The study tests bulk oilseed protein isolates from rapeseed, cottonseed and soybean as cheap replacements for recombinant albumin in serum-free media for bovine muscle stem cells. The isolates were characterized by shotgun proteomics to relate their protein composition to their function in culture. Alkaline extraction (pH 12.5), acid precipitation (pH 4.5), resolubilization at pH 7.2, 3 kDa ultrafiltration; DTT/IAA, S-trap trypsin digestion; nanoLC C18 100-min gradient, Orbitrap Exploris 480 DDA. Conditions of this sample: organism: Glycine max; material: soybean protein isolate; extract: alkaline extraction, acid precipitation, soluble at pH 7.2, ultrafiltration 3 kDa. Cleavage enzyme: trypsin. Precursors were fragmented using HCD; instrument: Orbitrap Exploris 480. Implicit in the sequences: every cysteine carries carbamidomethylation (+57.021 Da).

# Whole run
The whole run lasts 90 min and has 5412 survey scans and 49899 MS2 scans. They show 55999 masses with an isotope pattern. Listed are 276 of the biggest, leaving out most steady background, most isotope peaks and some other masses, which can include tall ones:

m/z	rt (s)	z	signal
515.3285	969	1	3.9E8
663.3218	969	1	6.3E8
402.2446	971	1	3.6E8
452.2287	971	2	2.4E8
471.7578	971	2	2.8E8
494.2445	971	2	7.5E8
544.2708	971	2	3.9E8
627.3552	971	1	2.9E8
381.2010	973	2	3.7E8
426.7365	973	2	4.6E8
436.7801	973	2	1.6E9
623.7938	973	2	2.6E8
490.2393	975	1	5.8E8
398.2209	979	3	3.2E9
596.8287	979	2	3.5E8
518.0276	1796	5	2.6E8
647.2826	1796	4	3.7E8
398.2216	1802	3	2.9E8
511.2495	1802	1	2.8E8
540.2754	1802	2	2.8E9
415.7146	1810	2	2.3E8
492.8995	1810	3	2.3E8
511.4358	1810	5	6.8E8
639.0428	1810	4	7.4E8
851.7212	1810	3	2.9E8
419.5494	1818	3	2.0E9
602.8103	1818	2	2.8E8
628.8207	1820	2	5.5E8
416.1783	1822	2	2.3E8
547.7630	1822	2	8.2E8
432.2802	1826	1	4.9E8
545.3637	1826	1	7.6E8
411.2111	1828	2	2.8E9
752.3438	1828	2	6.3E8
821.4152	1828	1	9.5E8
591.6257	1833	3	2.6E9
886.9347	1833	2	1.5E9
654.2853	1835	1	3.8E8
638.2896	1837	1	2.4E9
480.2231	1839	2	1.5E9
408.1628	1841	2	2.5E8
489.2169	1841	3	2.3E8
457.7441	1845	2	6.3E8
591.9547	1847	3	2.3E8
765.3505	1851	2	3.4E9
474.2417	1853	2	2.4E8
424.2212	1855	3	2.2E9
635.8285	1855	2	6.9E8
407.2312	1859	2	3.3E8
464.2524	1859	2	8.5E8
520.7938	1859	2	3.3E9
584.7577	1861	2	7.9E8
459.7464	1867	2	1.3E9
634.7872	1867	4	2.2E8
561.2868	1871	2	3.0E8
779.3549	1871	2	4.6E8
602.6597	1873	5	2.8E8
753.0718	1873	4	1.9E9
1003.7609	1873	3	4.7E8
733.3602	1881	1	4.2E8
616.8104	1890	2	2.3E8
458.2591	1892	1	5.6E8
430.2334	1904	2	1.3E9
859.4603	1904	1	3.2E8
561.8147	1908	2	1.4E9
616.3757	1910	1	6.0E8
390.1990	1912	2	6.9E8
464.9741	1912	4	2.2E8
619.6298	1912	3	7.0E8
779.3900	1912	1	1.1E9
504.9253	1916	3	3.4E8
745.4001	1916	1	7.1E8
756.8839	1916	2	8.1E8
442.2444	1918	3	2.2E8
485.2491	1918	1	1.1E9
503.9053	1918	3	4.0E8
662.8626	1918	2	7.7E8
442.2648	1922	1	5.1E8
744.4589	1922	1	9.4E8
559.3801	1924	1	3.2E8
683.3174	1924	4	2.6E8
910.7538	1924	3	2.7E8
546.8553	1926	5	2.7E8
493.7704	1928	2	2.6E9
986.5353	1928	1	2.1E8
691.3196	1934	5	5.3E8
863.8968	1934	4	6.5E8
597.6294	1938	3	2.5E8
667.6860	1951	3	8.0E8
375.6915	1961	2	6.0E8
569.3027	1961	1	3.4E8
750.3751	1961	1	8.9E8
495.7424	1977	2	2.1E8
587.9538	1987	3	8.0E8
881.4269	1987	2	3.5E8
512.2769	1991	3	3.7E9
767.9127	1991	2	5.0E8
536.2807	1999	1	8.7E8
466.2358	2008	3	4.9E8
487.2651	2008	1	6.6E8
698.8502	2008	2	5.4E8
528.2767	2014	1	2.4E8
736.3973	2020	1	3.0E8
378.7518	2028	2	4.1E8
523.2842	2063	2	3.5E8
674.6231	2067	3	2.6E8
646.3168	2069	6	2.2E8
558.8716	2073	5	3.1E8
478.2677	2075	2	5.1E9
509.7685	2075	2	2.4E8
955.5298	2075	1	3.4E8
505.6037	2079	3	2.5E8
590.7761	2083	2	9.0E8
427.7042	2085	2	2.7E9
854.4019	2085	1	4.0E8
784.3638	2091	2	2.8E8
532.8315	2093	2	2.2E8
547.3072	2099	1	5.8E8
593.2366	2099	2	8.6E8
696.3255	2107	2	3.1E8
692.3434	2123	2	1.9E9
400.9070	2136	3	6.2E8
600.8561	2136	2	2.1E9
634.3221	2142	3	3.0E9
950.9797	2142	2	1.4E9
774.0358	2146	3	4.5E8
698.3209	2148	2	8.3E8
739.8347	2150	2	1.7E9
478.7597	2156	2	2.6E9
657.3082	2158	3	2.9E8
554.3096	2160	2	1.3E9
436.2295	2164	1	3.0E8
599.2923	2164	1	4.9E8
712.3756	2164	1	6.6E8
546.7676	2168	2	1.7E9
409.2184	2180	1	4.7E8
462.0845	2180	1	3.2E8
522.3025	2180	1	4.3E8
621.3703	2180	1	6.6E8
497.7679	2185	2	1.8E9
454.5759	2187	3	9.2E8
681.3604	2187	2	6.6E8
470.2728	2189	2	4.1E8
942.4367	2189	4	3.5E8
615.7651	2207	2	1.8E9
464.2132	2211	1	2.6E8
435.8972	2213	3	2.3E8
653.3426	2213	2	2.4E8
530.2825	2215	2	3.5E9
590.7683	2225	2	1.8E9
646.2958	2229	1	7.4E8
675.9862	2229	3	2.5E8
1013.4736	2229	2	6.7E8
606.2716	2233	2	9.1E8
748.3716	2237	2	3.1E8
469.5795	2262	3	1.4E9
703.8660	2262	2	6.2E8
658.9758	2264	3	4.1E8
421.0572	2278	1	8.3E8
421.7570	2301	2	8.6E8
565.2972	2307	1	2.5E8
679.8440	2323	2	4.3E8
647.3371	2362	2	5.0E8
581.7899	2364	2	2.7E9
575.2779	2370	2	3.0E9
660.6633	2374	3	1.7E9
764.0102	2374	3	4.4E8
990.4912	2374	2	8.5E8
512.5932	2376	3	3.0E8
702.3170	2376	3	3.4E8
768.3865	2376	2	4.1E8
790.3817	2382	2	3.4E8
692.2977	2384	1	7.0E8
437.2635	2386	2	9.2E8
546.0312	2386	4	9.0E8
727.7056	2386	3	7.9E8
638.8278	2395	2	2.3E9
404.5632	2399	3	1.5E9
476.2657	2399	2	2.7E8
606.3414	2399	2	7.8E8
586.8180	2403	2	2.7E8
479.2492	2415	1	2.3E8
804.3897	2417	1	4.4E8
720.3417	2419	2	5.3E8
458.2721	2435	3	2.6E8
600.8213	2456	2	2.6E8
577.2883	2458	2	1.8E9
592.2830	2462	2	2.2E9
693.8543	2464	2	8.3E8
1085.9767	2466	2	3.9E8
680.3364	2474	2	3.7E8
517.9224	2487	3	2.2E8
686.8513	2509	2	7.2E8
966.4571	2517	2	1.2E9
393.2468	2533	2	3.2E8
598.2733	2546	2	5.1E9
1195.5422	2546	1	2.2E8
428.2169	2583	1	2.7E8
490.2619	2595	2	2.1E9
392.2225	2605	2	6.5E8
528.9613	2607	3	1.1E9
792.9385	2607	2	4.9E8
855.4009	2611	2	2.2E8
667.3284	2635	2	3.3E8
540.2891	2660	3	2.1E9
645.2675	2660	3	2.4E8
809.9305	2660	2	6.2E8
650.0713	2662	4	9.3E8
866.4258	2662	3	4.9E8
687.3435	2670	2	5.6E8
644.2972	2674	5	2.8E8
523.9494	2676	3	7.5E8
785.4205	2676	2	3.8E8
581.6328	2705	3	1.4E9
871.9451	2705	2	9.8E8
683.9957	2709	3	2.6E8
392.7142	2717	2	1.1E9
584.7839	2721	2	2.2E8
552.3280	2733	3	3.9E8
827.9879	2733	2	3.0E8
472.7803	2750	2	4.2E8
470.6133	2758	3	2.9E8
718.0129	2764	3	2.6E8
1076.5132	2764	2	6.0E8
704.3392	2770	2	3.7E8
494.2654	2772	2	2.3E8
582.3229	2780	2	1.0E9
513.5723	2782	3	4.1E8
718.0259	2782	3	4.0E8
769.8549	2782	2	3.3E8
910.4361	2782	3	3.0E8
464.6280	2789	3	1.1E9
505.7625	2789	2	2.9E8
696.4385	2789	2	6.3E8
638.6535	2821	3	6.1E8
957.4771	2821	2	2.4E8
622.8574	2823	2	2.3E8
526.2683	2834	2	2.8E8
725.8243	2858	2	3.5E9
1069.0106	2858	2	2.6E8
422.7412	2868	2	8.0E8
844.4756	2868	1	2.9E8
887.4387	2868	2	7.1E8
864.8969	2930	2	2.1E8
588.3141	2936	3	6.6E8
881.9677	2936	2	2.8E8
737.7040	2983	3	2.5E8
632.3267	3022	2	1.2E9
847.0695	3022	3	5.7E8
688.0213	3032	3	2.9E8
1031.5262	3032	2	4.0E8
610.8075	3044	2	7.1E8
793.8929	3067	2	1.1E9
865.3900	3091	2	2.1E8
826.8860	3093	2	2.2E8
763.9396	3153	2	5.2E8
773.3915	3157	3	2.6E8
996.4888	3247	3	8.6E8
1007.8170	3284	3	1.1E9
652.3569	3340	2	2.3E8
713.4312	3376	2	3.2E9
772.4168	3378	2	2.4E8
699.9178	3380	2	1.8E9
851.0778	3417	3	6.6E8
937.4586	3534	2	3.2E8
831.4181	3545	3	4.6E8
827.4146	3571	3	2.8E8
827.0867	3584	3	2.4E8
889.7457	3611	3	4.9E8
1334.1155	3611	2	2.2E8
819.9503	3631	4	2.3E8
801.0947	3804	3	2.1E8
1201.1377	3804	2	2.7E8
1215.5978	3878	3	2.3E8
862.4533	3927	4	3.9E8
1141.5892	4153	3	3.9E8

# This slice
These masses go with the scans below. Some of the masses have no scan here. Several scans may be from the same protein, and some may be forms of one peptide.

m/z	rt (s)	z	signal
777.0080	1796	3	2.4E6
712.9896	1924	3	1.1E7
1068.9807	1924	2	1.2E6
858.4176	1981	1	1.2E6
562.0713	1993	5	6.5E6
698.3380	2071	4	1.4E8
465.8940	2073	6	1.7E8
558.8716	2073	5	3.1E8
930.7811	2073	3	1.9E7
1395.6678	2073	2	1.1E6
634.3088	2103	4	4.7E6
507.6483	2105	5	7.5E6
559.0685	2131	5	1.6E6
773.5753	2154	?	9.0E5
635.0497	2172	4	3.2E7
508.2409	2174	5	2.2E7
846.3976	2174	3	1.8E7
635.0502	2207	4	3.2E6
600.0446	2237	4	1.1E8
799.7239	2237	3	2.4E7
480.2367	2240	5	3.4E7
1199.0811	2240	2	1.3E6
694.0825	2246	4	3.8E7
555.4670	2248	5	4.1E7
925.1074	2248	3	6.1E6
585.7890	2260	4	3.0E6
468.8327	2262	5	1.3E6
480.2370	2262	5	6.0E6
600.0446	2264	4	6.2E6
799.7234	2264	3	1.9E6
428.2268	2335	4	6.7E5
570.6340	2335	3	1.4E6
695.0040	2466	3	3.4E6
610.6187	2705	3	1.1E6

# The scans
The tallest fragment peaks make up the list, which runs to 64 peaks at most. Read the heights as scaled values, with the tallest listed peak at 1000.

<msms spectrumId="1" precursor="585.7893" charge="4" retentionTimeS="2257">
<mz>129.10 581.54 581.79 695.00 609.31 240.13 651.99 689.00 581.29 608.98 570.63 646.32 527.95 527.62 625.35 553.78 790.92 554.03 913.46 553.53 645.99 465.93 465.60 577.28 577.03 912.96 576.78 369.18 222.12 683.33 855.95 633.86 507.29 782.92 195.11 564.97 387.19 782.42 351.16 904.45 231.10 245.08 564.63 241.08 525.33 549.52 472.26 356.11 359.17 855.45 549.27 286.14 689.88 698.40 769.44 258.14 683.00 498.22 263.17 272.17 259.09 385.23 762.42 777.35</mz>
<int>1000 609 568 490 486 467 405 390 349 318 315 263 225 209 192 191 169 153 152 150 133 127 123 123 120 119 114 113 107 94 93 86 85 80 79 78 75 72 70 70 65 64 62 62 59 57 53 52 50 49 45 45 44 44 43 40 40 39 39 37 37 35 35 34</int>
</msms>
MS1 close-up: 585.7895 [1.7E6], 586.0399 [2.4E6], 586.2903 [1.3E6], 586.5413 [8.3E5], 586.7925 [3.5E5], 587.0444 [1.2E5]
Fragment assignments:
prec-NH3++++	581.54
prec-NH3++++ M+1	581.79
y17+++	695.00
y15+++ M+1	609.31
b2-H2O	240.13
y16+++	651.99
prec-H2O++++	581.29
y15+++	608.98
y14+++	570.63
y13+++ M+1	527.95
y13+++	527.62
y10-NH3++	625.35
y18++++ M+1	553.78
y13++	790.92
y18++++ M+2	554.03
y15++ M+1	913.46
y18++++	553.53
y11+++ M+1	465.93
y11+++	465.60
y15++	912.96
b3-H2O	369.18
y14++ M+1	855.95
y10++	633.86
y8++	507.29
y13-NH3++ M+1	782.92
b3	387.19
y13-NH3++	782.42
y15-NH3++	904.45
int(EE-CO)	231.10
int(ED)	245.08
int(EE-H2O)	241.08
y4	525.33
y14++	855.45
y6	769.44
b2	258.14
b4-H2O	498.22
y4++	263.17
y2	272.17
int(EE)	259.09
y6++	385.23
y12++	762.42
b13-H2O++	777.35
Putative peptide: EKEEDEGEQPRPFPFPRPR
Match confidence: very high, 99%
Protein: Beta-conglycinin alpha' subunit (CG-1, P11827)

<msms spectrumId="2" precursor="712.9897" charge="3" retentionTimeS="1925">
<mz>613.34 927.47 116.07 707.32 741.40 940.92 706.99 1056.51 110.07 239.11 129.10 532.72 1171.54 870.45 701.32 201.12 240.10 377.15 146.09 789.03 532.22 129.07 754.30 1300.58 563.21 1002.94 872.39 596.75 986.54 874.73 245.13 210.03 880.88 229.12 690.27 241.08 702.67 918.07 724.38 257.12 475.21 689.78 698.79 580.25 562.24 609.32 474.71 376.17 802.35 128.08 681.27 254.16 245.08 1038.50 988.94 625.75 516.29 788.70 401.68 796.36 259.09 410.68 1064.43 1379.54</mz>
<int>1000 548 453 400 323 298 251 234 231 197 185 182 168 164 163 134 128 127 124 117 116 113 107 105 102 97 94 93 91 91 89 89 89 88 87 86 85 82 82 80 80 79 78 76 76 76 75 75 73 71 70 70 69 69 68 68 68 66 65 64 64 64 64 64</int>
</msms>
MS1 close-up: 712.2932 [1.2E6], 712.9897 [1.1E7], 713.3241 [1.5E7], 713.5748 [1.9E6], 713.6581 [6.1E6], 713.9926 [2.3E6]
Fragment assignments:
y5	613.34
y8	927.47
y1	116.07
prec-NH3+++	707.32
y6	741.40
y16++	940.92
prec-H2O+++	706.99
y9	1056.51
H immonium	110.07
b2-H2O	239.11
b9-NH3++	532.72
y10	1171.54
y7	870.45
b2-NH3	240.10
b3-NH3	377.15
b9-H2O++	532.22
b13-NH3++	754.30
y11	1300.58
b5-NH3	563.21
b17-NH3++	1002.94
y15++	872.39
b10-H2O++	596.75
y2-H2O	245.13
b15-NH3++	880.88
b12-NH3++	690.27
int(EE-H2O)	241.08
y6-NH3	724.38
b2	257.12
b8-NH3++	475.21
b12-H2O++	689.78
b12++	698.79
b5	580.25
b5-H2O	562.24
b8-H2O++	474.71
b3-H2O	376.17
int(PR)	254.16
int(ED)	245.08
y9-H2O	1038.50
b11-NH3++	625.75
y4	516.29
int(EE)	259.09
b7-NH3++	410.68
b9-NH3	1064.43
b12-NH3	1379.54
Putative peptide: QQHGEKEEDEGEQPRPFP
Match confidence: very high, 99%
Protein: Beta-conglycinin alpha' subunit (CG-1, P11827)

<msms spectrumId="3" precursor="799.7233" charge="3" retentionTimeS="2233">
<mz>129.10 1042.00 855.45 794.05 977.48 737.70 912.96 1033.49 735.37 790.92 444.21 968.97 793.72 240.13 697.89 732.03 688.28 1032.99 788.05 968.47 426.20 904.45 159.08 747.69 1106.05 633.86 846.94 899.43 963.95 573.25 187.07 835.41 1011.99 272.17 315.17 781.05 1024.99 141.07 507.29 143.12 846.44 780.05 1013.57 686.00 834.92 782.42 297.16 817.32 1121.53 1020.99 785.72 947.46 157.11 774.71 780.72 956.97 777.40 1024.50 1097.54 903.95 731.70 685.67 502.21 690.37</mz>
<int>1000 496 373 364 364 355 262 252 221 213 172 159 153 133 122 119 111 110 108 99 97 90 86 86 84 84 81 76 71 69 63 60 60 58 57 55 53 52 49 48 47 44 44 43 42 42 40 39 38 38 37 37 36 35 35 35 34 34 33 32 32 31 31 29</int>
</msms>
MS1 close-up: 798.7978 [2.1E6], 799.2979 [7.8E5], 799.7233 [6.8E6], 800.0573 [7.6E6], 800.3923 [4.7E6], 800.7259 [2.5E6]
Relative to scan 1, this peptide measures about 57.02 Da heavier. Shared peaks include that scan's y2, y8++, y10++, y13++, y14++ and y15++. Moved by the same mass: scan 1's b2 to 315.17 (b3 here), b3 to 444.21 (b4 here).
Fragment assignments:
y17++	1042.00
y14++	855.45
prec-NH3+++	794.05
y16++	977.48
y18+++	737.70
y15++	912.96
y17-NH3++	1033.49
y13++	790.92
b4	444.21
y16-NH3++	968.97
prec-H2O+++	793.72
y11++	697.89
b6	688.28
y17-H2O++	1032.99
y16-H2O++	968.47
b4-H2O	426.20
y15-NH3++	904.45
a2	159.08
y18++	1106.05
y10++	633.86
y14-NH3++	846.94
b5	573.25
b2	187.07
y2	272.17
b3	315.17
y19+++ M+1	781.05
y8++	507.29
y14-H2O++	846.44
y8	1013.57
b3-H2O	297.16
b7	817.32
y1-H2O	157.11
y19+++	780.72
y18-NH3++	1097.54
y15-H2O++	903.95
int(KEED)	502.21
Putative peptide: GEKEEDEGEQPRPFPFPRPR
Match confidence: very high, 99%
Protein: Beta-conglycinin alpha' subunit (CG-1, P11827)

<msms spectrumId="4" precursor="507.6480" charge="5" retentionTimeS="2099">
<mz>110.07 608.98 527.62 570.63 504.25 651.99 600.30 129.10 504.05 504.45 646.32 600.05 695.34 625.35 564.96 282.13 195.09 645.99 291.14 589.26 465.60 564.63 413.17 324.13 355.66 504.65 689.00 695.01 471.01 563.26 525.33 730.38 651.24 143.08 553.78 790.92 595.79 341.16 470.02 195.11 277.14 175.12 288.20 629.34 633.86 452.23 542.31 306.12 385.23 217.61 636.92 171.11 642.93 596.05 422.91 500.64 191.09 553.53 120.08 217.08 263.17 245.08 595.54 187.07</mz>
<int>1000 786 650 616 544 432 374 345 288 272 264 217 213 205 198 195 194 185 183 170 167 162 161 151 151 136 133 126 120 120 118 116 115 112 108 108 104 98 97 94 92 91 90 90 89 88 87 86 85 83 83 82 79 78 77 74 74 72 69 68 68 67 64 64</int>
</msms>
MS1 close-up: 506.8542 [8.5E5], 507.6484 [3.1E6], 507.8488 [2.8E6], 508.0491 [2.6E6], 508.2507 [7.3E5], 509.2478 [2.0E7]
Compared with scan 3, this peptide measures about 137.06 Da heavier. Recurring here: scan 3's y10++ and y13++. Shifted by that mass: that scan's b2 to 324.13 (b3 here), b3 to 452.23 (b4 here).
Fragment assignments:
H immonium	110.07
y15+++	608.98
y13+++	527.62
y14+++	570.63
prec-NH3^5	504.25
y16+++	651.99
prec-H2O^5	504.05
prec-NH3^5 M+1	504.45
y17+++ M+1	695.34
y10-NH3++	625.35
b5-H2O++	282.13
b2	195.09
b5++	291.14
b15+++	589.26
y11+++	465.60
b7++	413.17
b3	324.13
b6++	355.66
prec-NH3^5 M+2	504.65
y17+++	695.01
b5-H2O	563.26
y4	525.33
y13++	790.92
y1	175.12
y10++	633.86
b4	452.23
b3-H2O	306.12
y6++	385.23
b4-H2O++	217.61
y10+++	422.91
F immonium	120.08
int(ED-CO)	217.08
y4++	263.17
int(ED)	245.08
int(GE)	187.07
Putative peptide: HGEKEEDEGEQPRPFPFPRPR
Match confidence: very high, 99%
Protein: Beta-conglycinin alpha' subunit (CG-1, P11827)

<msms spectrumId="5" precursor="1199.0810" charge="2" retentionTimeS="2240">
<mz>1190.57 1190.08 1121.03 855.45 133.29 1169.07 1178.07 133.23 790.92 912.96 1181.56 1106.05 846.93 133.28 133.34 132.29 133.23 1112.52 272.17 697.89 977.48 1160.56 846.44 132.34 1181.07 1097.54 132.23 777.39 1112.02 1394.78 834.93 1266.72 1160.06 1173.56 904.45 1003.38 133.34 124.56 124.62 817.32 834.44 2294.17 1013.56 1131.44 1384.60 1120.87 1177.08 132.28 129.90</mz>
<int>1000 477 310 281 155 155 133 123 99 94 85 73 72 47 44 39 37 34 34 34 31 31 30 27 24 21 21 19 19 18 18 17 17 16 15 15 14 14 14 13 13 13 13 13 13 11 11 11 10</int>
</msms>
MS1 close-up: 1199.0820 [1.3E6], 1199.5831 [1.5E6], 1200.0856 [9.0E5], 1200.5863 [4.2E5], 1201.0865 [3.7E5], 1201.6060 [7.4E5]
The same neutral mass as scan 3, at another charge and at about the same time. The peaks in common include that scan's y2, y8, y11++, y13++, y14++, y15++, y16++ and y18++.
Fragment assignments:
prec-NH3++	1190.57
prec-H2O++	1190.08
y14++	855.45
y13++	790.92
y15++	912.96
y18++	1106.05
y14-NH3++	846.93
b19++ M+1	1112.52
y2	272.17
y11++	697.89
y16++	977.48
y14-H2O++	846.44
y18-NH3++	1097.54
b19++	1112.02
y11	1394.78
y10	1266.72
y15-NH3++	904.45
b9	1003.38
b7	817.32
y8	1013.56
b10	1131.44
b12	1384.60
Putative peptide: GEKEEDEGEQPRPFPFPRPR
Match confidence: very high, 99%
Protein: Beta-conglycinin alpha' subunit (CG-1, P11827)

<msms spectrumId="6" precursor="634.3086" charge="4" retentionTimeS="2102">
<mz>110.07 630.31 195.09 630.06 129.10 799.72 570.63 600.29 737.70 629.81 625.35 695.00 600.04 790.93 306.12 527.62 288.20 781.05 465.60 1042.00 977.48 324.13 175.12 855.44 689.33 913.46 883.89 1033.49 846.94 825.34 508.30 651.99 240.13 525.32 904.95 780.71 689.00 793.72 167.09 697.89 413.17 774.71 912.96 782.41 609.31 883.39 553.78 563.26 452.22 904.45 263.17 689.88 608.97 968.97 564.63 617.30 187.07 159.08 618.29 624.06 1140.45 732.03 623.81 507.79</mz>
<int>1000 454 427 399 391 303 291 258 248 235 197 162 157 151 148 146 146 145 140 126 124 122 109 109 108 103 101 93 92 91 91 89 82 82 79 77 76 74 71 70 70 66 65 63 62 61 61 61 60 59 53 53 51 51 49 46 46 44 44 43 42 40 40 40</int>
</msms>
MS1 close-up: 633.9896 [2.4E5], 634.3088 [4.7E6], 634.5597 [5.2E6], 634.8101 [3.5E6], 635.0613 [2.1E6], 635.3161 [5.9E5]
The same neutral mass as scan 4, in a different charge state and at about the same time. The peaks in common include scan 4's y4++, y11+++, y13++, y13+++, y14+++, y15+++, y16+++ and y17+++.
Fragment assignments:
H immonium	110.07
prec-NH3++++ M+1	630.31
b2	195.09
prec-NH3++++	630.06
y20+++	799.72
y14+++	570.63
y20++++ M+1	600.29
y18+++	737.70
prec-H2O++++	629.81
y10-NH3++	625.35
y17+++	695.00
y20++++	600.04
y13++	790.93
b3-H2O	306.12
y13+++	527.62
y19+++ M+1	781.05
y11+++	465.60
y17++	1042.00
y16++	977.48
b3	324.13
y1	175.12
y14++	855.44
y15++ M+1	913.46
b15++ M+1	883.89
y17-NH3++	1033.49
y14-NH3++	846.94
b7	825.34
y4-NH3	508.30
y16+++	651.99
y4	525.32
y15-NH3++ M+1	904.95
y19+++	780.71
a2	167.09
y11++	697.89
b7++	413.17
y15++	912.96
y13-NH3++	782.41
y15+++ M+1	609.31
b15++	883.39
b5-H2O	563.26
b4	452.22
y15-NH3++	904.45
y4++	263.17
y15+++	608.97
y16-NH3++	968.97
int(GE)	187.07
int(GE-CO)	159.08
b10	1140.45
Putative peptide: HGEKEEDEGEQPRPFPFPRPR
Match confidence: very high, 99%
Protein: Beta-conglycinin alpha' subunit (CG-1, P11827)

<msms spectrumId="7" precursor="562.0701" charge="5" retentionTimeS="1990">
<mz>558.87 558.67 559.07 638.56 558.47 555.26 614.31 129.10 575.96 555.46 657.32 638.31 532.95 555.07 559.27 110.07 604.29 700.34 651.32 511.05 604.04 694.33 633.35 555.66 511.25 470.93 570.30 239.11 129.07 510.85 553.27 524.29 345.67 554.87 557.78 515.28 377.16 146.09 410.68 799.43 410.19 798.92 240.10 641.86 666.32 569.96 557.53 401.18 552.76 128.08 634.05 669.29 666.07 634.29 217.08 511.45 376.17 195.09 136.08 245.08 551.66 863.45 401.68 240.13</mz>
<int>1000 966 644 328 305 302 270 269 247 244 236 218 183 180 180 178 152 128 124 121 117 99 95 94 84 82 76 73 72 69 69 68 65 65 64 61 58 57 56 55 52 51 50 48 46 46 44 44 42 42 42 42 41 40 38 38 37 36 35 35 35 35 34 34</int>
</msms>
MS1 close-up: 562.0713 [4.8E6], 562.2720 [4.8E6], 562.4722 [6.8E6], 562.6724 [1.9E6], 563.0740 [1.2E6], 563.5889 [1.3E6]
Fragment assignments:
prec-NH3^5 M+1	558.87
prec-NH3^5	558.67
prec-NH3^5 M+2	559.07
prec-H2O^5	558.47
y15+++	614.31
y14+++	575.96
y16+++	657.32
y13+++	532.95
prec-NH3^5 M+3	559.27
H immonium	110.07
y17+++	700.34
y21^5 M+1	511.05
y10-NH3++	633.35
y21^5 M+2	511.25
y11+++	470.93
b2-H2O	239.11
y21^5	510.85
y4-NH3	524.29
b6-H2O++	345.67
y8++	515.28
b3-NH3	377.16
b7-NH3++	410.68
y13++ M+1	799.43
b7-H2O++	410.19
y13++	798.92
b2-NH3	240.10
y10++	641.86
y21^5 M+3	511.45
b3-H2O	376.17
y14++	863.45
Putative peptide: QQHGEKEEDEGEQPRPFPFP[Oxidation]RPR
Match confidence: very low, 15%
Other contenders: QQHGEKEEDEGEQPRPFPFPRP[Oxidation]R (very low, 15%); none of these (moderate, 70%)
The peaks do not settle the modification site.
Protein: Beta-conglycinin alpha' subunit (CG-1, P11827), if the peptide is right

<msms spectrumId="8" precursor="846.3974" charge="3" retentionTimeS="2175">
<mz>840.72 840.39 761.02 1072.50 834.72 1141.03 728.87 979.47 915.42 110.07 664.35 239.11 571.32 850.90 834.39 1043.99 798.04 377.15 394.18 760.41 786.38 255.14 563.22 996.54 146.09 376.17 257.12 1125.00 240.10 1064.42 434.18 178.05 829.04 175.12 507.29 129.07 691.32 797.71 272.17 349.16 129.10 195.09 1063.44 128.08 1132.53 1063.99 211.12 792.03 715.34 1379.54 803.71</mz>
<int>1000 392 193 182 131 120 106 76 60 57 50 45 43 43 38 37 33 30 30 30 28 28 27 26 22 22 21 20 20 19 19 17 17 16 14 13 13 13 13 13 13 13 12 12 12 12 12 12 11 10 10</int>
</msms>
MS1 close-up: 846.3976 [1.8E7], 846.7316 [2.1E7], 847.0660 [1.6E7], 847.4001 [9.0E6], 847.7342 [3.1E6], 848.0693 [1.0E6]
Compared with scan 2, this peptide measures about 400.22 Da heavier. Shared peaks include scan 2's b2. Shifted by that mass, divided by the ion's charge: that scan's y15++ to 1072.50 (y18++ here), y16++ to 1141.03 (y19++ here).
Fragment assignments:
prec-NH3+++	840.72
prec-H2O+++	840.39
y19+++	761.02
y18++	1072.50
y19++	1141.03
y12++	728.87
y16++	979.47
y15++	915.42
H immonium	110.07
y11++	664.35
b2-H2O	239.11
y9++	571.32
y14++	850.90
y17++	1043.99
b3-NH3	377.15
b3	394.18
y6	760.41
y13++	786.38
y2-NH3	255.14
b5-NH3	563.22
y8-NH3	996.54
b3-H2O	376.17
b2	257.12
b19-NH3++	1125.00
b2-NH3	240.10
b9-NH3	1064.42
b4-NH3	434.18
y1	175.12
y8++	507.29
b6-NH3	691.32
y2	272.17
int(HG)	195.09
b9-H2O	1063.44
y19-NH3++	1132.53
y18-NH3++	1063.99
y18+++	715.34
b12-NH3	1379.54
y20+++	803.71
Putative peptide: QQHGEKEEDEGEQPRPFPFPR
Match confidence: very high, 99%
Protein: Beta-conglycinin alpha' subunit (CG-1, P11827)

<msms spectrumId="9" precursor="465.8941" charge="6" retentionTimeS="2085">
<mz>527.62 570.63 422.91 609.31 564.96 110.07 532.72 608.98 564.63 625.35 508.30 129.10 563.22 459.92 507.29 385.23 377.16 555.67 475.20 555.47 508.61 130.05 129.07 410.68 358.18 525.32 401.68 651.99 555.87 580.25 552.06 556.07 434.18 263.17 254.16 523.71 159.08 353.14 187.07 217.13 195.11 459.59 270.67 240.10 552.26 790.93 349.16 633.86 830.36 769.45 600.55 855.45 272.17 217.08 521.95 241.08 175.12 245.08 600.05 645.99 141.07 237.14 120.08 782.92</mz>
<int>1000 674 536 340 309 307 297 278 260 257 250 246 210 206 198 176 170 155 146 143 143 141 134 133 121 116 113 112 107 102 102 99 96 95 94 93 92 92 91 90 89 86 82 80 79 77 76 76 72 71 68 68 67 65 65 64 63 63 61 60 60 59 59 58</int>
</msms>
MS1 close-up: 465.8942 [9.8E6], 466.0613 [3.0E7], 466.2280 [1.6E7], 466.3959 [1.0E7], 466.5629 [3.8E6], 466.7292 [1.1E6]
Against scan 8, the neutral mass is about 253.15 Da heavier. The peaks in common include that scan's y1 and y2. Moved by the same mass, divided by the ion's charge: that scan's y8++ to 633.86 (y10++ here), y11++ to 790.93 (y13++ here), y12++ to 855.45 (y14++ here).
Fragment assignments:
y13+++	527.62
y14+++	570.63
y10+++	422.91
y15+++ M+1	609.31
H immonium	110.07
b9-NH3++	532.72
y15+++	608.98
y10-NH3++	625.35
y4-NH3	508.30
b5-NH3	563.22
y8++	507.29
y6++	385.23
b3-NH3	377.16
b8-NH3++	475.20
y12+++	508.61
b7-NH3++	410.68
y4	525.32
y16+++	651.99
b5	580.25
b4-NH3	434.18
y4++	263.17
y2-H2O	254.16
int(GE-CO)	159.08
int(GE)	187.07
b2-NH3	240.10
y13++	790.93
y10++	633.86
y6	769.45
y14++	855.45
y2	272.17
int(ED-CO)	217.08
y1	175.12
int(ED)	245.08
F immonium	120.08
Putative peptide: QQHGEKEEDEGEQPRPFPFPRPR
Match confidence: very high, 99%
Protein: Beta-conglycinin alpha' subunit (CG-1, P11827)

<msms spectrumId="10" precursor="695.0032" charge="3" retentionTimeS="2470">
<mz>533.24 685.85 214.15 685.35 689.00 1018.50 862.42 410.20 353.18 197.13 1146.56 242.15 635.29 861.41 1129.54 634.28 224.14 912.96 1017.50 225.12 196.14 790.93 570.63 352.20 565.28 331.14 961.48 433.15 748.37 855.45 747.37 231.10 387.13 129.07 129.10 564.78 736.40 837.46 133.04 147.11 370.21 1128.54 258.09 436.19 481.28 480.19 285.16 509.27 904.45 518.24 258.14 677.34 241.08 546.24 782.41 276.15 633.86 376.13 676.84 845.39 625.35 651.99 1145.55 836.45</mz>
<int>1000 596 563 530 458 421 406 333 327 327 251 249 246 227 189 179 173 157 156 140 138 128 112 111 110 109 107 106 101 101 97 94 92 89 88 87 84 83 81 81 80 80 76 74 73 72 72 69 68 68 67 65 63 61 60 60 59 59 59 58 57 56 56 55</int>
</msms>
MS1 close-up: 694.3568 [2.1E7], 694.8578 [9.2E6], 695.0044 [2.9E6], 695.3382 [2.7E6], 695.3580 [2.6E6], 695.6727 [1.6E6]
Relative to scan 1, this peptide measures about 257.14 Da lighter. The peaks in common include that scan's y10++, y13++, y14++, y14+++, y15++ and y16+++.
Fragment assignments:
prec-H2O+++	689.00
y15++	912.96
y13++	790.93
y14+++	570.63
y14++	855.45
a2	231.10
y15-NH3++	904.45
b2-H2O	241.08
y13-NH3++	782.41
y10++	633.86
y10-NH3++	625.35
y16+++	651.99
Putative peptide: EEDEGEQPRPFPFPRPR
Match confidence: moderate, 80%
Other contenders: none of these (very low, 20%)
Protein: Beta-conglycinin alpha' subunit (CG-1, P11827), if the peptide is right
Probable second peptide in the scan: QLQGVNLTPCEK, charge 2, m/z 693.86; its peaks: y1 147.11, b2 242.15, y2 276.15, b3 370.21, y3 436.19, y4 533.24, y5 634.28, y6 747.37, y7 861.41, y9 1017.50

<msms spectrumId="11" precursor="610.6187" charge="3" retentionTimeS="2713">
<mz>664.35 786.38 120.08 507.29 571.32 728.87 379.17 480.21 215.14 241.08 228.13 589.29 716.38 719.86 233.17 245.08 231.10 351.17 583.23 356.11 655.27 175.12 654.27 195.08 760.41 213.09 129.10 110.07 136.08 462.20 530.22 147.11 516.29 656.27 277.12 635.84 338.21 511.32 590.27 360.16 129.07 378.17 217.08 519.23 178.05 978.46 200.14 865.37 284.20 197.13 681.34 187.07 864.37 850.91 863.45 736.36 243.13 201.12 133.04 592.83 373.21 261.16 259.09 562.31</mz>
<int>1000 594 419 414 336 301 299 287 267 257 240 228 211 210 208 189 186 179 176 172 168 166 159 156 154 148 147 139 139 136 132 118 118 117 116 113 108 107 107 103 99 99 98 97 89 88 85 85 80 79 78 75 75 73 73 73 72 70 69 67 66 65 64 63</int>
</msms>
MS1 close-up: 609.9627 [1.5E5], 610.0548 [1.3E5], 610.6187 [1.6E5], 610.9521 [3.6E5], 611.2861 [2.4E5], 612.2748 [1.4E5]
Against scan 8, this peptide measures about 707.34 Da lighter. Shared peaks include scan 8's y1, y6, y8++, y9++, y11++, y12++, y13++ and y14++.
Fragment assignments:
y11++	664.35
y13++	786.38
F immonium	120.08
y8++	507.29
y9++	571.32
y12++	728.87
b2-H2O	241.08
y12-H2O++	719.86
int(ED)	245.08
a2	231.10
b3-H2O	356.11
y1	175.12
y6	760.41
y4	516.29
y10++	635.84
int(ED-CO)	217.08
int(EG)	187.07
y14++	850.91
b2	259.09
Putative peptide: EEDEGEQPRPFPFPR
Match confidence: very high, 99%
Protein: Beta-conglycinin alpha' subunit (CG-1, P11827)

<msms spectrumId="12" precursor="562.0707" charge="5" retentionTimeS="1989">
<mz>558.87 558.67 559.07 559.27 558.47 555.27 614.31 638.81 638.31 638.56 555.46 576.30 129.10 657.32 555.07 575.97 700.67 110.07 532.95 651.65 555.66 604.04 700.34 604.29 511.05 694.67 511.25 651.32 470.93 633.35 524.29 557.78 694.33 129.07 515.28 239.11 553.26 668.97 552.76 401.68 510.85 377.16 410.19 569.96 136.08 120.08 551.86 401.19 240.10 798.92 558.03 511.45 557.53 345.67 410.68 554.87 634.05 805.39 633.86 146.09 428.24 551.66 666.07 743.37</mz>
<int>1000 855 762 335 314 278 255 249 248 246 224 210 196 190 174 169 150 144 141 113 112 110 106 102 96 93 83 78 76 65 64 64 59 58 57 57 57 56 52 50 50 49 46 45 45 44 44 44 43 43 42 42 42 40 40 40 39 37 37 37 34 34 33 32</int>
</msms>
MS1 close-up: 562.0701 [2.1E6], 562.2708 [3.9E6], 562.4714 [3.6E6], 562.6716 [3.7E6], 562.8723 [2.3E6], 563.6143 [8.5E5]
Fragment assignments:
prec-NH3^5 M+1	558.87
prec-NH3^5	558.67
prec-NH3^5 M+2	559.07
prec-NH3^5 M+3	559.27
prec-H2O^5	558.47
y15+++	614.31
y14+++ M+1	576.30
y16+++	657.32
y14+++	575.97
y17+++ M+1	700.67
H immonium	110.07
y13+++	532.95
y17+++	700.34
y21^5 M+1	511.05
y21^5 M+2	511.25
y11+++	470.93
y10-NH3++	633.35
y4-NH3	524.29
y8++	515.28
b2-H2O	239.11
y21^5	510.85
b3-NH3	377.16
b7-H2O++	410.19
F immonium	120.08
b2-NH3	240.10
y13++	798.92
y21^5 M+3	511.45
b6-H2O++	345.67
b7-NH3++	410.68
y10+++	428.24
Putative peptide: QQHGEKEEDEGEQPRPFPFP[Oxidation]RPR
Match confidence: very low, 15%
Other contenders: QQHGEKEEDEGEQPRPFPFPRP[Oxidation]R (very low, 15%); none of these (moderate, 70%)
The peaks do not settle the modification site.
Protein: Beta-conglycinin alpha' subunit (CG-1, P11827), if the peptide is right

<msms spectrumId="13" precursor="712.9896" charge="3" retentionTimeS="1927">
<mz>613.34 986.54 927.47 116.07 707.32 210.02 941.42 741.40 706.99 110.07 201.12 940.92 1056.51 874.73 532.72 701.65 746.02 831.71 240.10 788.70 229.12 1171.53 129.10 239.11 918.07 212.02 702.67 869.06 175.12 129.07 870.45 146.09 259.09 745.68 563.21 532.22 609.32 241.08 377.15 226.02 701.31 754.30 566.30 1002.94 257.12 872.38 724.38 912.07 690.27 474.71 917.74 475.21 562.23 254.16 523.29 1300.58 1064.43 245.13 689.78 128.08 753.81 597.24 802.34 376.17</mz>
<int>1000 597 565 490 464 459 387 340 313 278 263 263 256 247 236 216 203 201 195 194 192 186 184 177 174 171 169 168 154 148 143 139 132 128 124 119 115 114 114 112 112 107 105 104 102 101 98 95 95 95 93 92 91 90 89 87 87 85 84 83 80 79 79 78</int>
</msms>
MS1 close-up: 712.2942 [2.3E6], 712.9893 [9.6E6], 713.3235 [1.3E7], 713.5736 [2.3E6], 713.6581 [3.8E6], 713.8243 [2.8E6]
The same precursor as scan 2 and at about the same time. Recurring here: that scan's y6, y7, y8, y9, y10, y11, y15++ and y16++.
Fragment assignments:
y5	613.34
y8	927.47
y1	116.07
prec-NH3+++	707.32
y16++ M+1	941.42
y6	741.40
prec-H2O+++	706.99
H immonium	110.07
y16++	940.92
y9	1056.51
b9-NH3++	532.72
b2-NH3	240.10
y10	1171.53
b2-H2O	239.11
y7	870.45
int(EE)	259.09
b5-NH3	563.21
b9-H2O++	532.22
int(EE-H2O)	241.08
b3-NH3	377.15
b13-NH3++	754.30
b17-NH3++	1002.94
b2	257.12
y15++	872.38
y6-NH3	724.38
b12-NH3++	690.27
b8-H2O++	474.71
b8-NH3++	475.21
b5-H2O	562.23
int(PR)	254.16
y11	1300.58
b9-NH3	1064.43
y2-H2O	245.13
b12-H2O++	689.78
b13-H2O++	753.81
b10-NH3++	597.24
b3-H2O	376.17
Putative peptide: QQHGEKEEDEGEQPRPFP
Match confidence: very high, 99%
Protein: Beta-conglycinin alpha' subunit (CG-1, P11827)

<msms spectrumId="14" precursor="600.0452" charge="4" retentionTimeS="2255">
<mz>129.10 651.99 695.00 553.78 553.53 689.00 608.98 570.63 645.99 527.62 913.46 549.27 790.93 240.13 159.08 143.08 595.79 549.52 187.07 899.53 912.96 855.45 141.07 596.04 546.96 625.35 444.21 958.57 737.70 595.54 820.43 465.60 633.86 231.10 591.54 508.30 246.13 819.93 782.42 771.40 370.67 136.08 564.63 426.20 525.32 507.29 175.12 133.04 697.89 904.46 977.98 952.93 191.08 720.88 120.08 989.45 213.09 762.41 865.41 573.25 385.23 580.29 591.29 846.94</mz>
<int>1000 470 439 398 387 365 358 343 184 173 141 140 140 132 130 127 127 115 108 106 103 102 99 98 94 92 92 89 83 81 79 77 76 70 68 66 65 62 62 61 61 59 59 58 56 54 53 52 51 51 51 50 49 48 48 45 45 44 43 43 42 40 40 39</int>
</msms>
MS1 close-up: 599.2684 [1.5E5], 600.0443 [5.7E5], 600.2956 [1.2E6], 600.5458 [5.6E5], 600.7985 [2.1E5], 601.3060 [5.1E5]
The same neutral mass as scan 3, in a different charge state and at about the same time. The peaks in common include that scan's b5, y8++, y10++, y11++, y13++, y14++, y15++ and y18+++.
Fragment assignments:
y16+++	651.99
y17+++	695.00
y18++++ M+1	553.78
y18++++	553.53
y15+++	608.98
y14+++	570.63
y13+++	527.62
y15++ M+1	913.46
y13++	790.93
a2	159.08
prec-NH3++++	595.79
b2	187.07
y15++	912.96
y14++	855.45
prec-NH3++++ M+1	596.04
y10-NH3++	625.35
b4	444.21
y18+++	737.70
prec-H2O++++	595.54
y11+++	465.60
y10++	633.86
y4-NH3	508.30
y13-NH3++	782.42
b4-H2O	426.20
y4	525.32
y8++	507.29
y1	175.12
y11++	697.89
F immonium	120.08
y12++	762.41
b5	573.25
y6++	385.23
y14-NH3++	846.94
Putative peptide: GEKEEDEGEQPRPFPFPRPR
Match confidence: very high, 99%
Protein: Beta-conglycinin alpha' subunit (CG-1, P11827)

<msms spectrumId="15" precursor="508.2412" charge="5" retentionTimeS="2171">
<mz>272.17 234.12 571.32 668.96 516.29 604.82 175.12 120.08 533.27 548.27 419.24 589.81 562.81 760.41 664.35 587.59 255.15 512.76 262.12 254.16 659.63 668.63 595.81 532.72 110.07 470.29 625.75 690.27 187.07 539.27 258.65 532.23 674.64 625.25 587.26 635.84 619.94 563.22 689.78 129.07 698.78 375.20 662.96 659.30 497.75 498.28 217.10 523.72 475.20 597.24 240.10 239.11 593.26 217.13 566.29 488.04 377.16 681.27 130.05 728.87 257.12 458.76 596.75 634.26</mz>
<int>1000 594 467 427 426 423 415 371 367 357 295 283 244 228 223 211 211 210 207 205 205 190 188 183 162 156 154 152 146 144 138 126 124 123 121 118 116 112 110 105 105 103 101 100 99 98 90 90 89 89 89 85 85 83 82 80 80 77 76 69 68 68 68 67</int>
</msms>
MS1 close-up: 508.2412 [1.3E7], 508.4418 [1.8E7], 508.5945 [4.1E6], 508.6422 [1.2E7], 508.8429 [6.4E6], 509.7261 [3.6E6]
Same neutral mass as scan 8, at another charge and at about the same time. The peaks in common include that scan's b2, y1, y2, y6, y9++, y11++ and y12++.
Fragment assignments:
y2	272.17
y9++	571.32
y4	516.29
y1	175.12
F immonium	120.08
y3	419.24
y9-NH3++	562.81
y6	760.41
y11++	664.35
y2-NH3	255.15
y2-H2O	254.16
b9-NH3++	532.72
H immonium	110.07
b11-NH3++	625.75
b12-NH3++	690.27
int(GE)	187.07
y4++	258.65
b9-H2O++	532.23
b17+++	674.64
b11-H2O++	625.25
y10++	635.84
b5-NH3	563.22
b12-H2O++	689.78
b12++	698.78
y4-H2O	498.28
b8-NH3++	475.20
b10-NH3++	597.24
b2-NH3	240.10
b2-H2O	239.11
b15+++	593.26
b3-NH3	377.16
y12++	728.87
b2	257.12
y7++	458.76
b10-H2O++	596.75
b11++	634.26
Putative peptide: QQHGEKEEDEGEQPRPFPFPR
Match confidence: very high, 99%
Protein: Beta-conglycinin alpha' subunit (CG-1, P11827)

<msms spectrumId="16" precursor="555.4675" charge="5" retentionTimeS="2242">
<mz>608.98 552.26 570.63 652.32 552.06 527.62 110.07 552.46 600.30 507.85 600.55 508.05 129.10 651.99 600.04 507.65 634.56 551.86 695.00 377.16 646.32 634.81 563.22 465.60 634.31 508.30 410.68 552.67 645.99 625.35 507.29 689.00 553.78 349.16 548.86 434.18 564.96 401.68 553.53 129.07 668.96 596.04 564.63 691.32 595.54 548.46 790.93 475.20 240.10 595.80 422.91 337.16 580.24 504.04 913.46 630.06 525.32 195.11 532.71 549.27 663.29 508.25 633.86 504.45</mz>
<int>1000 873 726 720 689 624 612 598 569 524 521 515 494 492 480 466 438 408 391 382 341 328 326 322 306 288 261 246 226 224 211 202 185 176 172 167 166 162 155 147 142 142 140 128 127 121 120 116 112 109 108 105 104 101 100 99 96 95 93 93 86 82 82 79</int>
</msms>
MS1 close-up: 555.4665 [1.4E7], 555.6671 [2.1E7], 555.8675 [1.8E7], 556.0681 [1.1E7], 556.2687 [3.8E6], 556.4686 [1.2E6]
Relative to scan 9, this peptide measures about 17.02 Da lighter. Recurring here: scan 9's y8++, y10++, y10+++, y13++, y13+++, y14+++, y15+++ and y16+++. Moved by the same mass: scan 9's b5 to 563.22.
Fragment assignments:
y15+++	608.98
prec-NH3^5 M+1	552.26
y14+++	570.63
y16+++ M+1	652.32
prec-NH3^5	552.06
y13+++	527.62
H immonium	110.07
prec-NH3^5 M+2	552.46
y21^5 M+1	507.85
y21^5 M+2	508.05
y16+++	651.99
y21^5	507.65
prec-H2O^5	551.86
y17+++	695.00
b3	377.16
b5	563.22
y11+++	465.60
y4-NH3	508.30
b7++	410.68
prec-NH3^5 M+3	552.67
y10-NH3++	625.35
y8++	507.29
a3	349.16
b4	434.18
b7-H2O++	401.68
b17+++	668.96
b6	691.32
y13++	790.93
b8++	475.20
b2	240.10
y10+++	422.91
b6-H2O++	337.16
y4	525.32
b9++	532.71
y21^5 M+3	508.25
y10++	633.86
Putative peptide: [Gln->pyro-Glu]-QQHGEKEEDEGEQPRPFPFPRPR
Match confidence: very high, 99%
Protein: Beta-conglycinin alpha' subunit (CG-1, P11827)

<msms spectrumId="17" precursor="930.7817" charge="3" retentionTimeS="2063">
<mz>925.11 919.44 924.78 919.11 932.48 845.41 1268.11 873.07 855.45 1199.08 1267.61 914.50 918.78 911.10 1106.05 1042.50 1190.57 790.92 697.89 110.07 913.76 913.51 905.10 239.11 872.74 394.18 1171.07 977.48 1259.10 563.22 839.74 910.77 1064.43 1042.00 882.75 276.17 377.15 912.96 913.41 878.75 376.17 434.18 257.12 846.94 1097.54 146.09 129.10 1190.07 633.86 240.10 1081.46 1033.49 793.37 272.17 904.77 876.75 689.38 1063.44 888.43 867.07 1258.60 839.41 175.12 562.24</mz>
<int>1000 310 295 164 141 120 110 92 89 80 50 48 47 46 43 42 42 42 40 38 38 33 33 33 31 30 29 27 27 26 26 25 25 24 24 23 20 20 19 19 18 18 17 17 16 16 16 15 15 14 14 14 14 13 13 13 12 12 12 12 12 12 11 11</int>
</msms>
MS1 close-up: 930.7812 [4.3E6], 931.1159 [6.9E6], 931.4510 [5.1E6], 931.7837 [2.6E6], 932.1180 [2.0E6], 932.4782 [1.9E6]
The same neutral mass as scan 9, in a different charge state and at about the same time. The peaks in common include that scan's y1, y2, y10++, y13++ and y14++.
Fragment assignments:
prec-NH3+++	925.11
prec-H2O+++	924.78
y21+++	845.41
y21++ M+1	1268.11
y14++	855.45
y20++	1199.08
y21++	1267.61
y18++	1106.05
y17++ M+1	1042.50
y20-NH3++	1190.57
y13++	790.92
y11++	697.89
H immonium	110.07
b2-H2O	239.11
b3	394.18
y16++	977.48
y21-NH3++	1259.10
b5-NH3	563.22
b9-NH3	1064.43
y17++	1042.00
b3-NH3	377.15
y15++	912.96
b3-H2O	376.17
b4-NH3	434.18
b2	257.12
y14-NH3++	846.94
y18-NH3++	1097.54
y20-H2O++	1190.07
y10++	633.86
b2-NH3	240.10
b9	1081.46
y17-NH3++	1033.49
y2	272.17
y11-NH3++	689.38
b9-H2O	1063.44
y21-H2O++	1258.60
y1	175.12
b5-H2O	562.24
Putative peptide: QQHGEKEEDEGEQPRPFPFPRPR
Match confidence: very high, 99%
Protein: Beta-conglycinin alpha' subunit (CG-1, P11827)

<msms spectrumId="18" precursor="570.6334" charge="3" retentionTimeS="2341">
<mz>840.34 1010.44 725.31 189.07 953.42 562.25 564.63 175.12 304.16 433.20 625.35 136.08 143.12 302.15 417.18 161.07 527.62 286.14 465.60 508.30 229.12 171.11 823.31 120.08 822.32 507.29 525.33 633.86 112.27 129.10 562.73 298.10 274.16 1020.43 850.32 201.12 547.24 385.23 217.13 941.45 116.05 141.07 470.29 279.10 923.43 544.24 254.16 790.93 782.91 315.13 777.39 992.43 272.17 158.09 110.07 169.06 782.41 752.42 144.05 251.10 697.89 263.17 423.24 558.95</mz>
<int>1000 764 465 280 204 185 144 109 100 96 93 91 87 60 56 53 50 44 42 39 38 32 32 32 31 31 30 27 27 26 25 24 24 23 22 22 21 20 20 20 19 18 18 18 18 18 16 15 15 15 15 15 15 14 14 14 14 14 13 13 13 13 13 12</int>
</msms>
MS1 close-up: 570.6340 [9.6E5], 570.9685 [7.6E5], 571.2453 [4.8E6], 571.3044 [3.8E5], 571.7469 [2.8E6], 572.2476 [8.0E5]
Relative to scan 1, the neutral mass is about 630.25 Da lighter. Recurring here: that scan's y4, y4++, y6++, y8++, y10++, y11+++, y13++ and y13+++.
Fragment assignments:
prec-H2O+++	564.63
y1	175.12
y10-NH3++	625.35
y13+++	527.62
y11+++	465.60
y4-NH3	508.30
F immonium	120.08
y8++	507.29
y4	525.33
y10++	633.86
b3-H2O	298.10
y6++	385.23
b8	941.45
b8-H2O	923.43
y2-H2O	254.16
y13++	790.93
y13-NH3++ M+1	782.91
y2	272.17
y1-NH3	158.09
b2-H2O	169.06
y13-NH3++	782.41
y6-NH3	752.42
y11++	697.89
y4++	263.17
Putative peptide: EGEQPRPFPFPRPR
Match confidence: high, 90%
Protein: Beta-conglycinin alpha' subunit (CG-1, P11827)

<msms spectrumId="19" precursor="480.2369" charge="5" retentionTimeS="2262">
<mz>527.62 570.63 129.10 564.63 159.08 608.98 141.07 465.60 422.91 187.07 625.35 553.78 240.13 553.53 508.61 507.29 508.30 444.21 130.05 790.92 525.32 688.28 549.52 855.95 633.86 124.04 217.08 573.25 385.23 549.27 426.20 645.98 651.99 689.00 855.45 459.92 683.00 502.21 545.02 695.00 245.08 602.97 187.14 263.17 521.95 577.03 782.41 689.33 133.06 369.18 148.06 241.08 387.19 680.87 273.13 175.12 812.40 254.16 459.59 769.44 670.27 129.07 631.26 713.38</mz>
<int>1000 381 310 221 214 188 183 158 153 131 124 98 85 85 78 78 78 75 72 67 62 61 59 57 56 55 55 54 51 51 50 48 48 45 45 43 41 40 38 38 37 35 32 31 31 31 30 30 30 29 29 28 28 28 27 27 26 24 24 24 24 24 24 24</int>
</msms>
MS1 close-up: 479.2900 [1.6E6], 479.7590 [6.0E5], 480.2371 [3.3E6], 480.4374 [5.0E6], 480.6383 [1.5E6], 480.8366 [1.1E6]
Same neutral mass as scan 3, in a different charge state and at about the same time. Recurring here: that scan's b2, b4, b5, b6, y8++, y10++, y13++ and y14++.
Fragment assignments:
y13+++	527.62
y14+++	570.63
a2	159.08
y15+++	608.98
y11+++	465.60
y10+++	422.91
b2	187.07
y10-NH3++	625.35
y12+++	508.61
y8++	507.29
y4-NH3	508.30
b4	444.21
y13++	790.92
y4	525.32
b6	688.28
y14++ M+1	855.95
y10++	633.86
int(ED-CO)	217.08
b5	573.25
y6++	385.23
b4-H2O	426.20
y16+++	651.99
y14++	855.45
int(KEED)	502.21
y17+++	695.00
int(ED)	245.08
y4++	263.17
y13-NH3++	782.41
int(EKE-H2O)	369.18
int(EKE)	387.19
y1	175.12
y2-H2O	254.16
y6	769.44
b6-H2O	670.27
Putative peptide: GEKEEDEGEQPRPFPFPRPR
Match confidence: very high, 99%
Protein: Beta-conglycinin alpha' subunit (CG-1, P11827)

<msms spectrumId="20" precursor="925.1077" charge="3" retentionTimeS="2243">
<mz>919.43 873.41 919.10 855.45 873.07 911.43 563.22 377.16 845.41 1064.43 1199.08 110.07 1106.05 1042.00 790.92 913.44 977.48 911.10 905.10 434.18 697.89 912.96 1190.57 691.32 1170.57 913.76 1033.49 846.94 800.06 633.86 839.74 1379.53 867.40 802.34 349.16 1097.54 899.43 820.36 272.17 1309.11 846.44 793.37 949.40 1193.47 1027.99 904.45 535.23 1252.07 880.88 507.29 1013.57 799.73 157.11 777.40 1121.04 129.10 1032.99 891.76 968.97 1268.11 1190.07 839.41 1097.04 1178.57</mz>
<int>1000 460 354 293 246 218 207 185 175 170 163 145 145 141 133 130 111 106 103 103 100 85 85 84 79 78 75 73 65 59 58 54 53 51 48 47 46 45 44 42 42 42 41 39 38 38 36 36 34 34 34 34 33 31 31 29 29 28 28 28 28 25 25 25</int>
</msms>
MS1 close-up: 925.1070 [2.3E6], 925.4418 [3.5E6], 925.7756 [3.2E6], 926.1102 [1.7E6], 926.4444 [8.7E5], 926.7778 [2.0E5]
Same neutral mass as scan 16, in a different charge state and at about the same time. Shared peaks include scan 16's b3, b4, b5, b6, y8++, y10++ and y13++.
Fragment assignments:
prec-NH3+++	919.43
prec-H2O+++	919.10
y14++	855.45
b5	563.22
b3	377.16
y21+++	845.41
b9	1064.43
y20++	1199.08
H immonium	110.07
y18++	1106.05
y17++	1042.00
y13++	790.92
y16++	977.48
b4	434.18
y11++	697.89
y15++	912.96
y20-NH3++	1190.57
b6	691.32
y19++	1170.57
y17-NH3++	1033.49
y14-NH3++	846.94
y20+++ M+1	800.06
y10++	633.86
b12	1379.53
b7-H2O	802.34
a3	349.16
y18-NH3++	1097.54
b7	820.36
y2	272.17
y14-H2O++	846.44
b8	949.40
b10	1193.47
y15-NH3++	904.45
a5	535.23
b15++	880.88
y8++	507.29
y8	1013.57
y20+++	799.73
y1-H2O	157.11
y17-H2O++	1032.99
y16-NH3++	968.97
y20-H2O++	1190.07
y18-H2O++	1097.04
Putative peptide: [Gln->pyro-Glu]-QQHGEKEEDEGEQPRPFPFPRPR
Match confidence: very high, 99%
Protein: Beta-conglycinin alpha' subunit (CG-1, P11827)

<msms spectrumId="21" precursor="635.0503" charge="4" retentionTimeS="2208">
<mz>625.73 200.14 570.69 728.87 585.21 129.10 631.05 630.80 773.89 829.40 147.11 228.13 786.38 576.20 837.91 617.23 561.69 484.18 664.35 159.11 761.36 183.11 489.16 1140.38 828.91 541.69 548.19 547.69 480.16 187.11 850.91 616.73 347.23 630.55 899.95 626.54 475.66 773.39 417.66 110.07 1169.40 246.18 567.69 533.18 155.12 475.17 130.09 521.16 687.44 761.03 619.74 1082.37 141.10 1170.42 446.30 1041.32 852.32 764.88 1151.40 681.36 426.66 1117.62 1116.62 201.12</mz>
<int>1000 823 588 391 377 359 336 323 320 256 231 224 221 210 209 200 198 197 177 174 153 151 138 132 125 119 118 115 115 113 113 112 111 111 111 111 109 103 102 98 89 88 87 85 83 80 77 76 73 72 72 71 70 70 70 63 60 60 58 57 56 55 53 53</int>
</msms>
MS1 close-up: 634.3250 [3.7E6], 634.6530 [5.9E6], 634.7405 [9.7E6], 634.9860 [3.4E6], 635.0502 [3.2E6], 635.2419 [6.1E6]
The same neutral mass as scan 8, in a different charge state. Recurring here: scan 8's y11++, y12++, y13++, y14++ and y19+++.
Fragment assignments:
y12++	728.87
prec-NH3++++ M+1	631.05
prec-NH3++++	630.80
y13++	786.38
y11++	664.35
y19+++ M+1	761.36
y14++	850.91
prec-H2O++++	630.55
H immonium	110.07
y19+++	761.03
Putative peptide: QQHGEKEEDEGEQPRPFPFPR
Match confidence: high, 85%
Other contenders: none of these (very low, 15%)
Protein: Beta-conglycinin alpha' subunit (CG-1, P11827)

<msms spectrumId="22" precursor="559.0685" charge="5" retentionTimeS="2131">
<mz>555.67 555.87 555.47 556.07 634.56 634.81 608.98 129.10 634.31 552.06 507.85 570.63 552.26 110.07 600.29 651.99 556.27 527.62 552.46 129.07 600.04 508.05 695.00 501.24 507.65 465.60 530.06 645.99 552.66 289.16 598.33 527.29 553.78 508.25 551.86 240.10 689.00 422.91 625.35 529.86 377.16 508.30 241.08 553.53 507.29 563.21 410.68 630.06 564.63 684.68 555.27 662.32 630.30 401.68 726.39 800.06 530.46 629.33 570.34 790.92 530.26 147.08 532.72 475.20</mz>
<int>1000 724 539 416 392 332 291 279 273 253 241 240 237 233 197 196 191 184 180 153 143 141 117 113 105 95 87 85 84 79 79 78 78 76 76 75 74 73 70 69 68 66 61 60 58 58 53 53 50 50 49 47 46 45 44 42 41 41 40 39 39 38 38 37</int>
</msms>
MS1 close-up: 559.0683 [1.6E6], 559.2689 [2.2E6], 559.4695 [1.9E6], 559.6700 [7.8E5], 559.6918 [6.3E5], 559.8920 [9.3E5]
Fragment assignments:
prec-NH3^5	555.67
prec-NH3^5 M+1	555.87
prec-H2O^5	555.47
prec-NH3^5 M+2	556.07
y15+++	608.98
y21^5 M+1	507.85
y14+++	570.63
H immonium	110.07
y16+++	651.99
prec-NH3^5 M+3	556.27
y13+++	527.62
y21^5 M+2	508.05
y17+++	695.00
y21^5	507.65
y11+++	465.60
y21^5 M+3	508.25
b2-H2O	240.10
y10+++	422.91
y10-NH3++	625.35
b3-H2O	377.16
y4-NH3	508.30
b2-NH3	241.08
y8++	507.29
b7-H2O++	410.68
y13++	790.92
b9-H2O++	532.72
b8-H2O++	475.20
Putative peptide: QQ[Deamidated]HGEKEEDEGEQPRPFPFPRPR
Match confidence: very low, 25%
Other contenders: Q[Deamidated]QHGEKEEDEGEQPRPFPFPRPR (very low, 15%); none of these (low, 60%)
The peaks do not settle the modification site.
Protein: Beta-conglycinin alpha' subunit (CG-1, P11827), if the peptide is right

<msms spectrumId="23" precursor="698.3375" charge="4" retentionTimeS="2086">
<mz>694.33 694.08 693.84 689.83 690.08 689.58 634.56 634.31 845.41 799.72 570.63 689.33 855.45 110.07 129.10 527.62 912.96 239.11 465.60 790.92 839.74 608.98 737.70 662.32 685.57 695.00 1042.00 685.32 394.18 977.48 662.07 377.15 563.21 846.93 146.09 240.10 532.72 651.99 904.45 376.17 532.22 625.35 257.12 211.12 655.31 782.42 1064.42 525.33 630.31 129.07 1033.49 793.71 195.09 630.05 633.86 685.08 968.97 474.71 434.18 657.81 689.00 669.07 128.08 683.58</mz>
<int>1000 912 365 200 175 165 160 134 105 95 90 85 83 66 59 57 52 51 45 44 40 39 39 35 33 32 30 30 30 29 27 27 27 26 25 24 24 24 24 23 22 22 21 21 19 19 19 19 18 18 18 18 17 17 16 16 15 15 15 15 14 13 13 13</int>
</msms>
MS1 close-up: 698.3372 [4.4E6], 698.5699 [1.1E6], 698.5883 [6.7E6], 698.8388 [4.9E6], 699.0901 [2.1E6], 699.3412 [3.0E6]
The same neutral mass as scan 9, at another charge and at about the same time. Recurring here: scan 9's y4, y10++, y13++, y13+++, y14++, y14+++, y15+++ and y16+++.
Fragment assignments:
prec-NH3++++ M+1	694.33
prec-NH3++++	694.08
prec-H2O++++	693.84
y21++++ M+1	634.56
y21++++	634.31
y21+++	845.41
y20+++	799.72
y14+++	570.63
y14++	855.45
H immonium	110.07
y13+++	527.62
y15++	912.96
b2-H2O	239.11
y11+++	465.60
y13++	790.92
y15+++	608.98
y18+++	737.70
y17+++	695.00
y17++	1042.00
b3	394.18
y16++	977.48
b3-NH3	377.15
b5-NH3	563.21
y14-NH3++	846.93
b2-NH3	240.10
b9-NH3++	532.72
y16+++	651.99
y15-NH3++	904.45
b3-H2O	376.17
b9-H2O++	532.22
y10-NH3++	625.35
b2	257.12
y13-NH3++	782.42
b9-NH3	1064.42
y4	525.33
y17-NH3++	1033.49
int(HG)	195.09
y10++	633.86
y16-NH3++	968.97
b8-H2O++	474.71
b4-NH3	434.18
Putative peptide: QQHGEKEEDEGEQPRPFPFPRPR
Match confidence: very high, 99%
Protein: Beta-conglycinin alpha' subunit (CG-1, P11827)

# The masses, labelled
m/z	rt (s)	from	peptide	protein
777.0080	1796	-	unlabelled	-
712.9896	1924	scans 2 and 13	QQHGEKEEDEGEQPRPFP	CG-1
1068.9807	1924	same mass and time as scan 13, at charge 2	QQHGEKEEDEGEQPRPFP	CG-1
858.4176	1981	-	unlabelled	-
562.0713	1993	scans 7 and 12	QQHGEKEEDEGEQPRPFPFP[Oxidation]RPR (only a guess)	CG-1, if the peptide is right
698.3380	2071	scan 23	QQHGEKEEDEGEQPRPFPFPRPR	CG-1
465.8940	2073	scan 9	QQHGEKEEDEGEQPRPFPFPRPR	CG-1
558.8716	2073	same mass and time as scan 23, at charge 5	QQHGEKEEDEGEQPRPFPFPRPR	CG-1
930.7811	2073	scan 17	QQHGEKEEDEGEQPRPFPFPRPR	CG-1
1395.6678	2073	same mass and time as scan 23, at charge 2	QQHGEKEEDEGEQPRPFPFPRPR	CG-1
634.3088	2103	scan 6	HGEKEEDEGEQPRPFPFPRPR	CG-1
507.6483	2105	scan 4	HGEKEEDEGEQPRPFPFPRPR	CG-1
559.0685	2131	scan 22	QQ[Deamidated]HGEKEEDEGEQPRPFPFPRPR (only a guess)	CG-1, if the peptide is right
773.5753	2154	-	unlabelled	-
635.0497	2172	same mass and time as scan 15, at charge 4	QQHGEKEEDEGEQPRPFPFPR	CG-1
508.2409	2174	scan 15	QQHGEKEEDEGEQPRPFPFPR	CG-1
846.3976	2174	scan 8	QQHGEKEEDEGEQPRPFPFPR	CG-1
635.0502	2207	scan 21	QQHGEKEEDEGEQPRPFPFPR	CG-1
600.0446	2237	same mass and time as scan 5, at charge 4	GEKEEDEGEQPRPFPFPRPR	CG-1
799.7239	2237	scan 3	GEKEEDEGEQPRPFPFPRPR	CG-1
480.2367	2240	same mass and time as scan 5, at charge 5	GEKEEDEGEQPRPFPFPRPR	CG-1
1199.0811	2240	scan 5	GEKEEDEGEQPRPFPFPRPR	CG-1
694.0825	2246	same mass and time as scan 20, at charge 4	[Gln->pyro-Glu]-QQHGEKEEDEGEQPRPFPFPRPR	CG-1
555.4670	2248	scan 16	[Gln->pyro-Glu]-QQHGEKEEDEGEQPRPFPFPRPR	CG-1
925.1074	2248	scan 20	[Gln->pyro-Glu]-QQHGEKEEDEGEQPRPFPFPRPR	CG-1
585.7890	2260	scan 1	EKEEDEGEQPRPFPFPRPR	CG-1
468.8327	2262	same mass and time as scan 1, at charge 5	EKEEDEGEQPRPFPFPRPR	CG-1
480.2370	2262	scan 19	GEKEEDEGEQPRPFPFPRPR	CG-1
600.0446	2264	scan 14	GEKEEDEGEQPRPFPFPRPR	CG-1
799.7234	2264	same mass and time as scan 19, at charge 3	GEKEEDEGEQPRPFPFPRPR	CG-1
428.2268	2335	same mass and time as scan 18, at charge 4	EGEQPRPFPFPRPR	CG-1
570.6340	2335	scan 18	EGEQPRPFPFPRPR	CG-1
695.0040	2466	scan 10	EEDEGEQPRPFPFPRPR (uncertain)	CG-1, if the peptide is right
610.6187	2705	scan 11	EEDEGEQPRPFPFPR	CG-1

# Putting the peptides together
- Scans 1, 2, 3, 4, 5, 6, 8, 9, 11, 13, 14, 15, 16, 17, 18, 19, 20, 21 and 23: 8 peptides of Beta-conglycinin alpha' subunit (CG-1, P11827). These scans cover residues 87-109 of its 621 residues. Scans 7, 10, 12 and 22 may belong here too.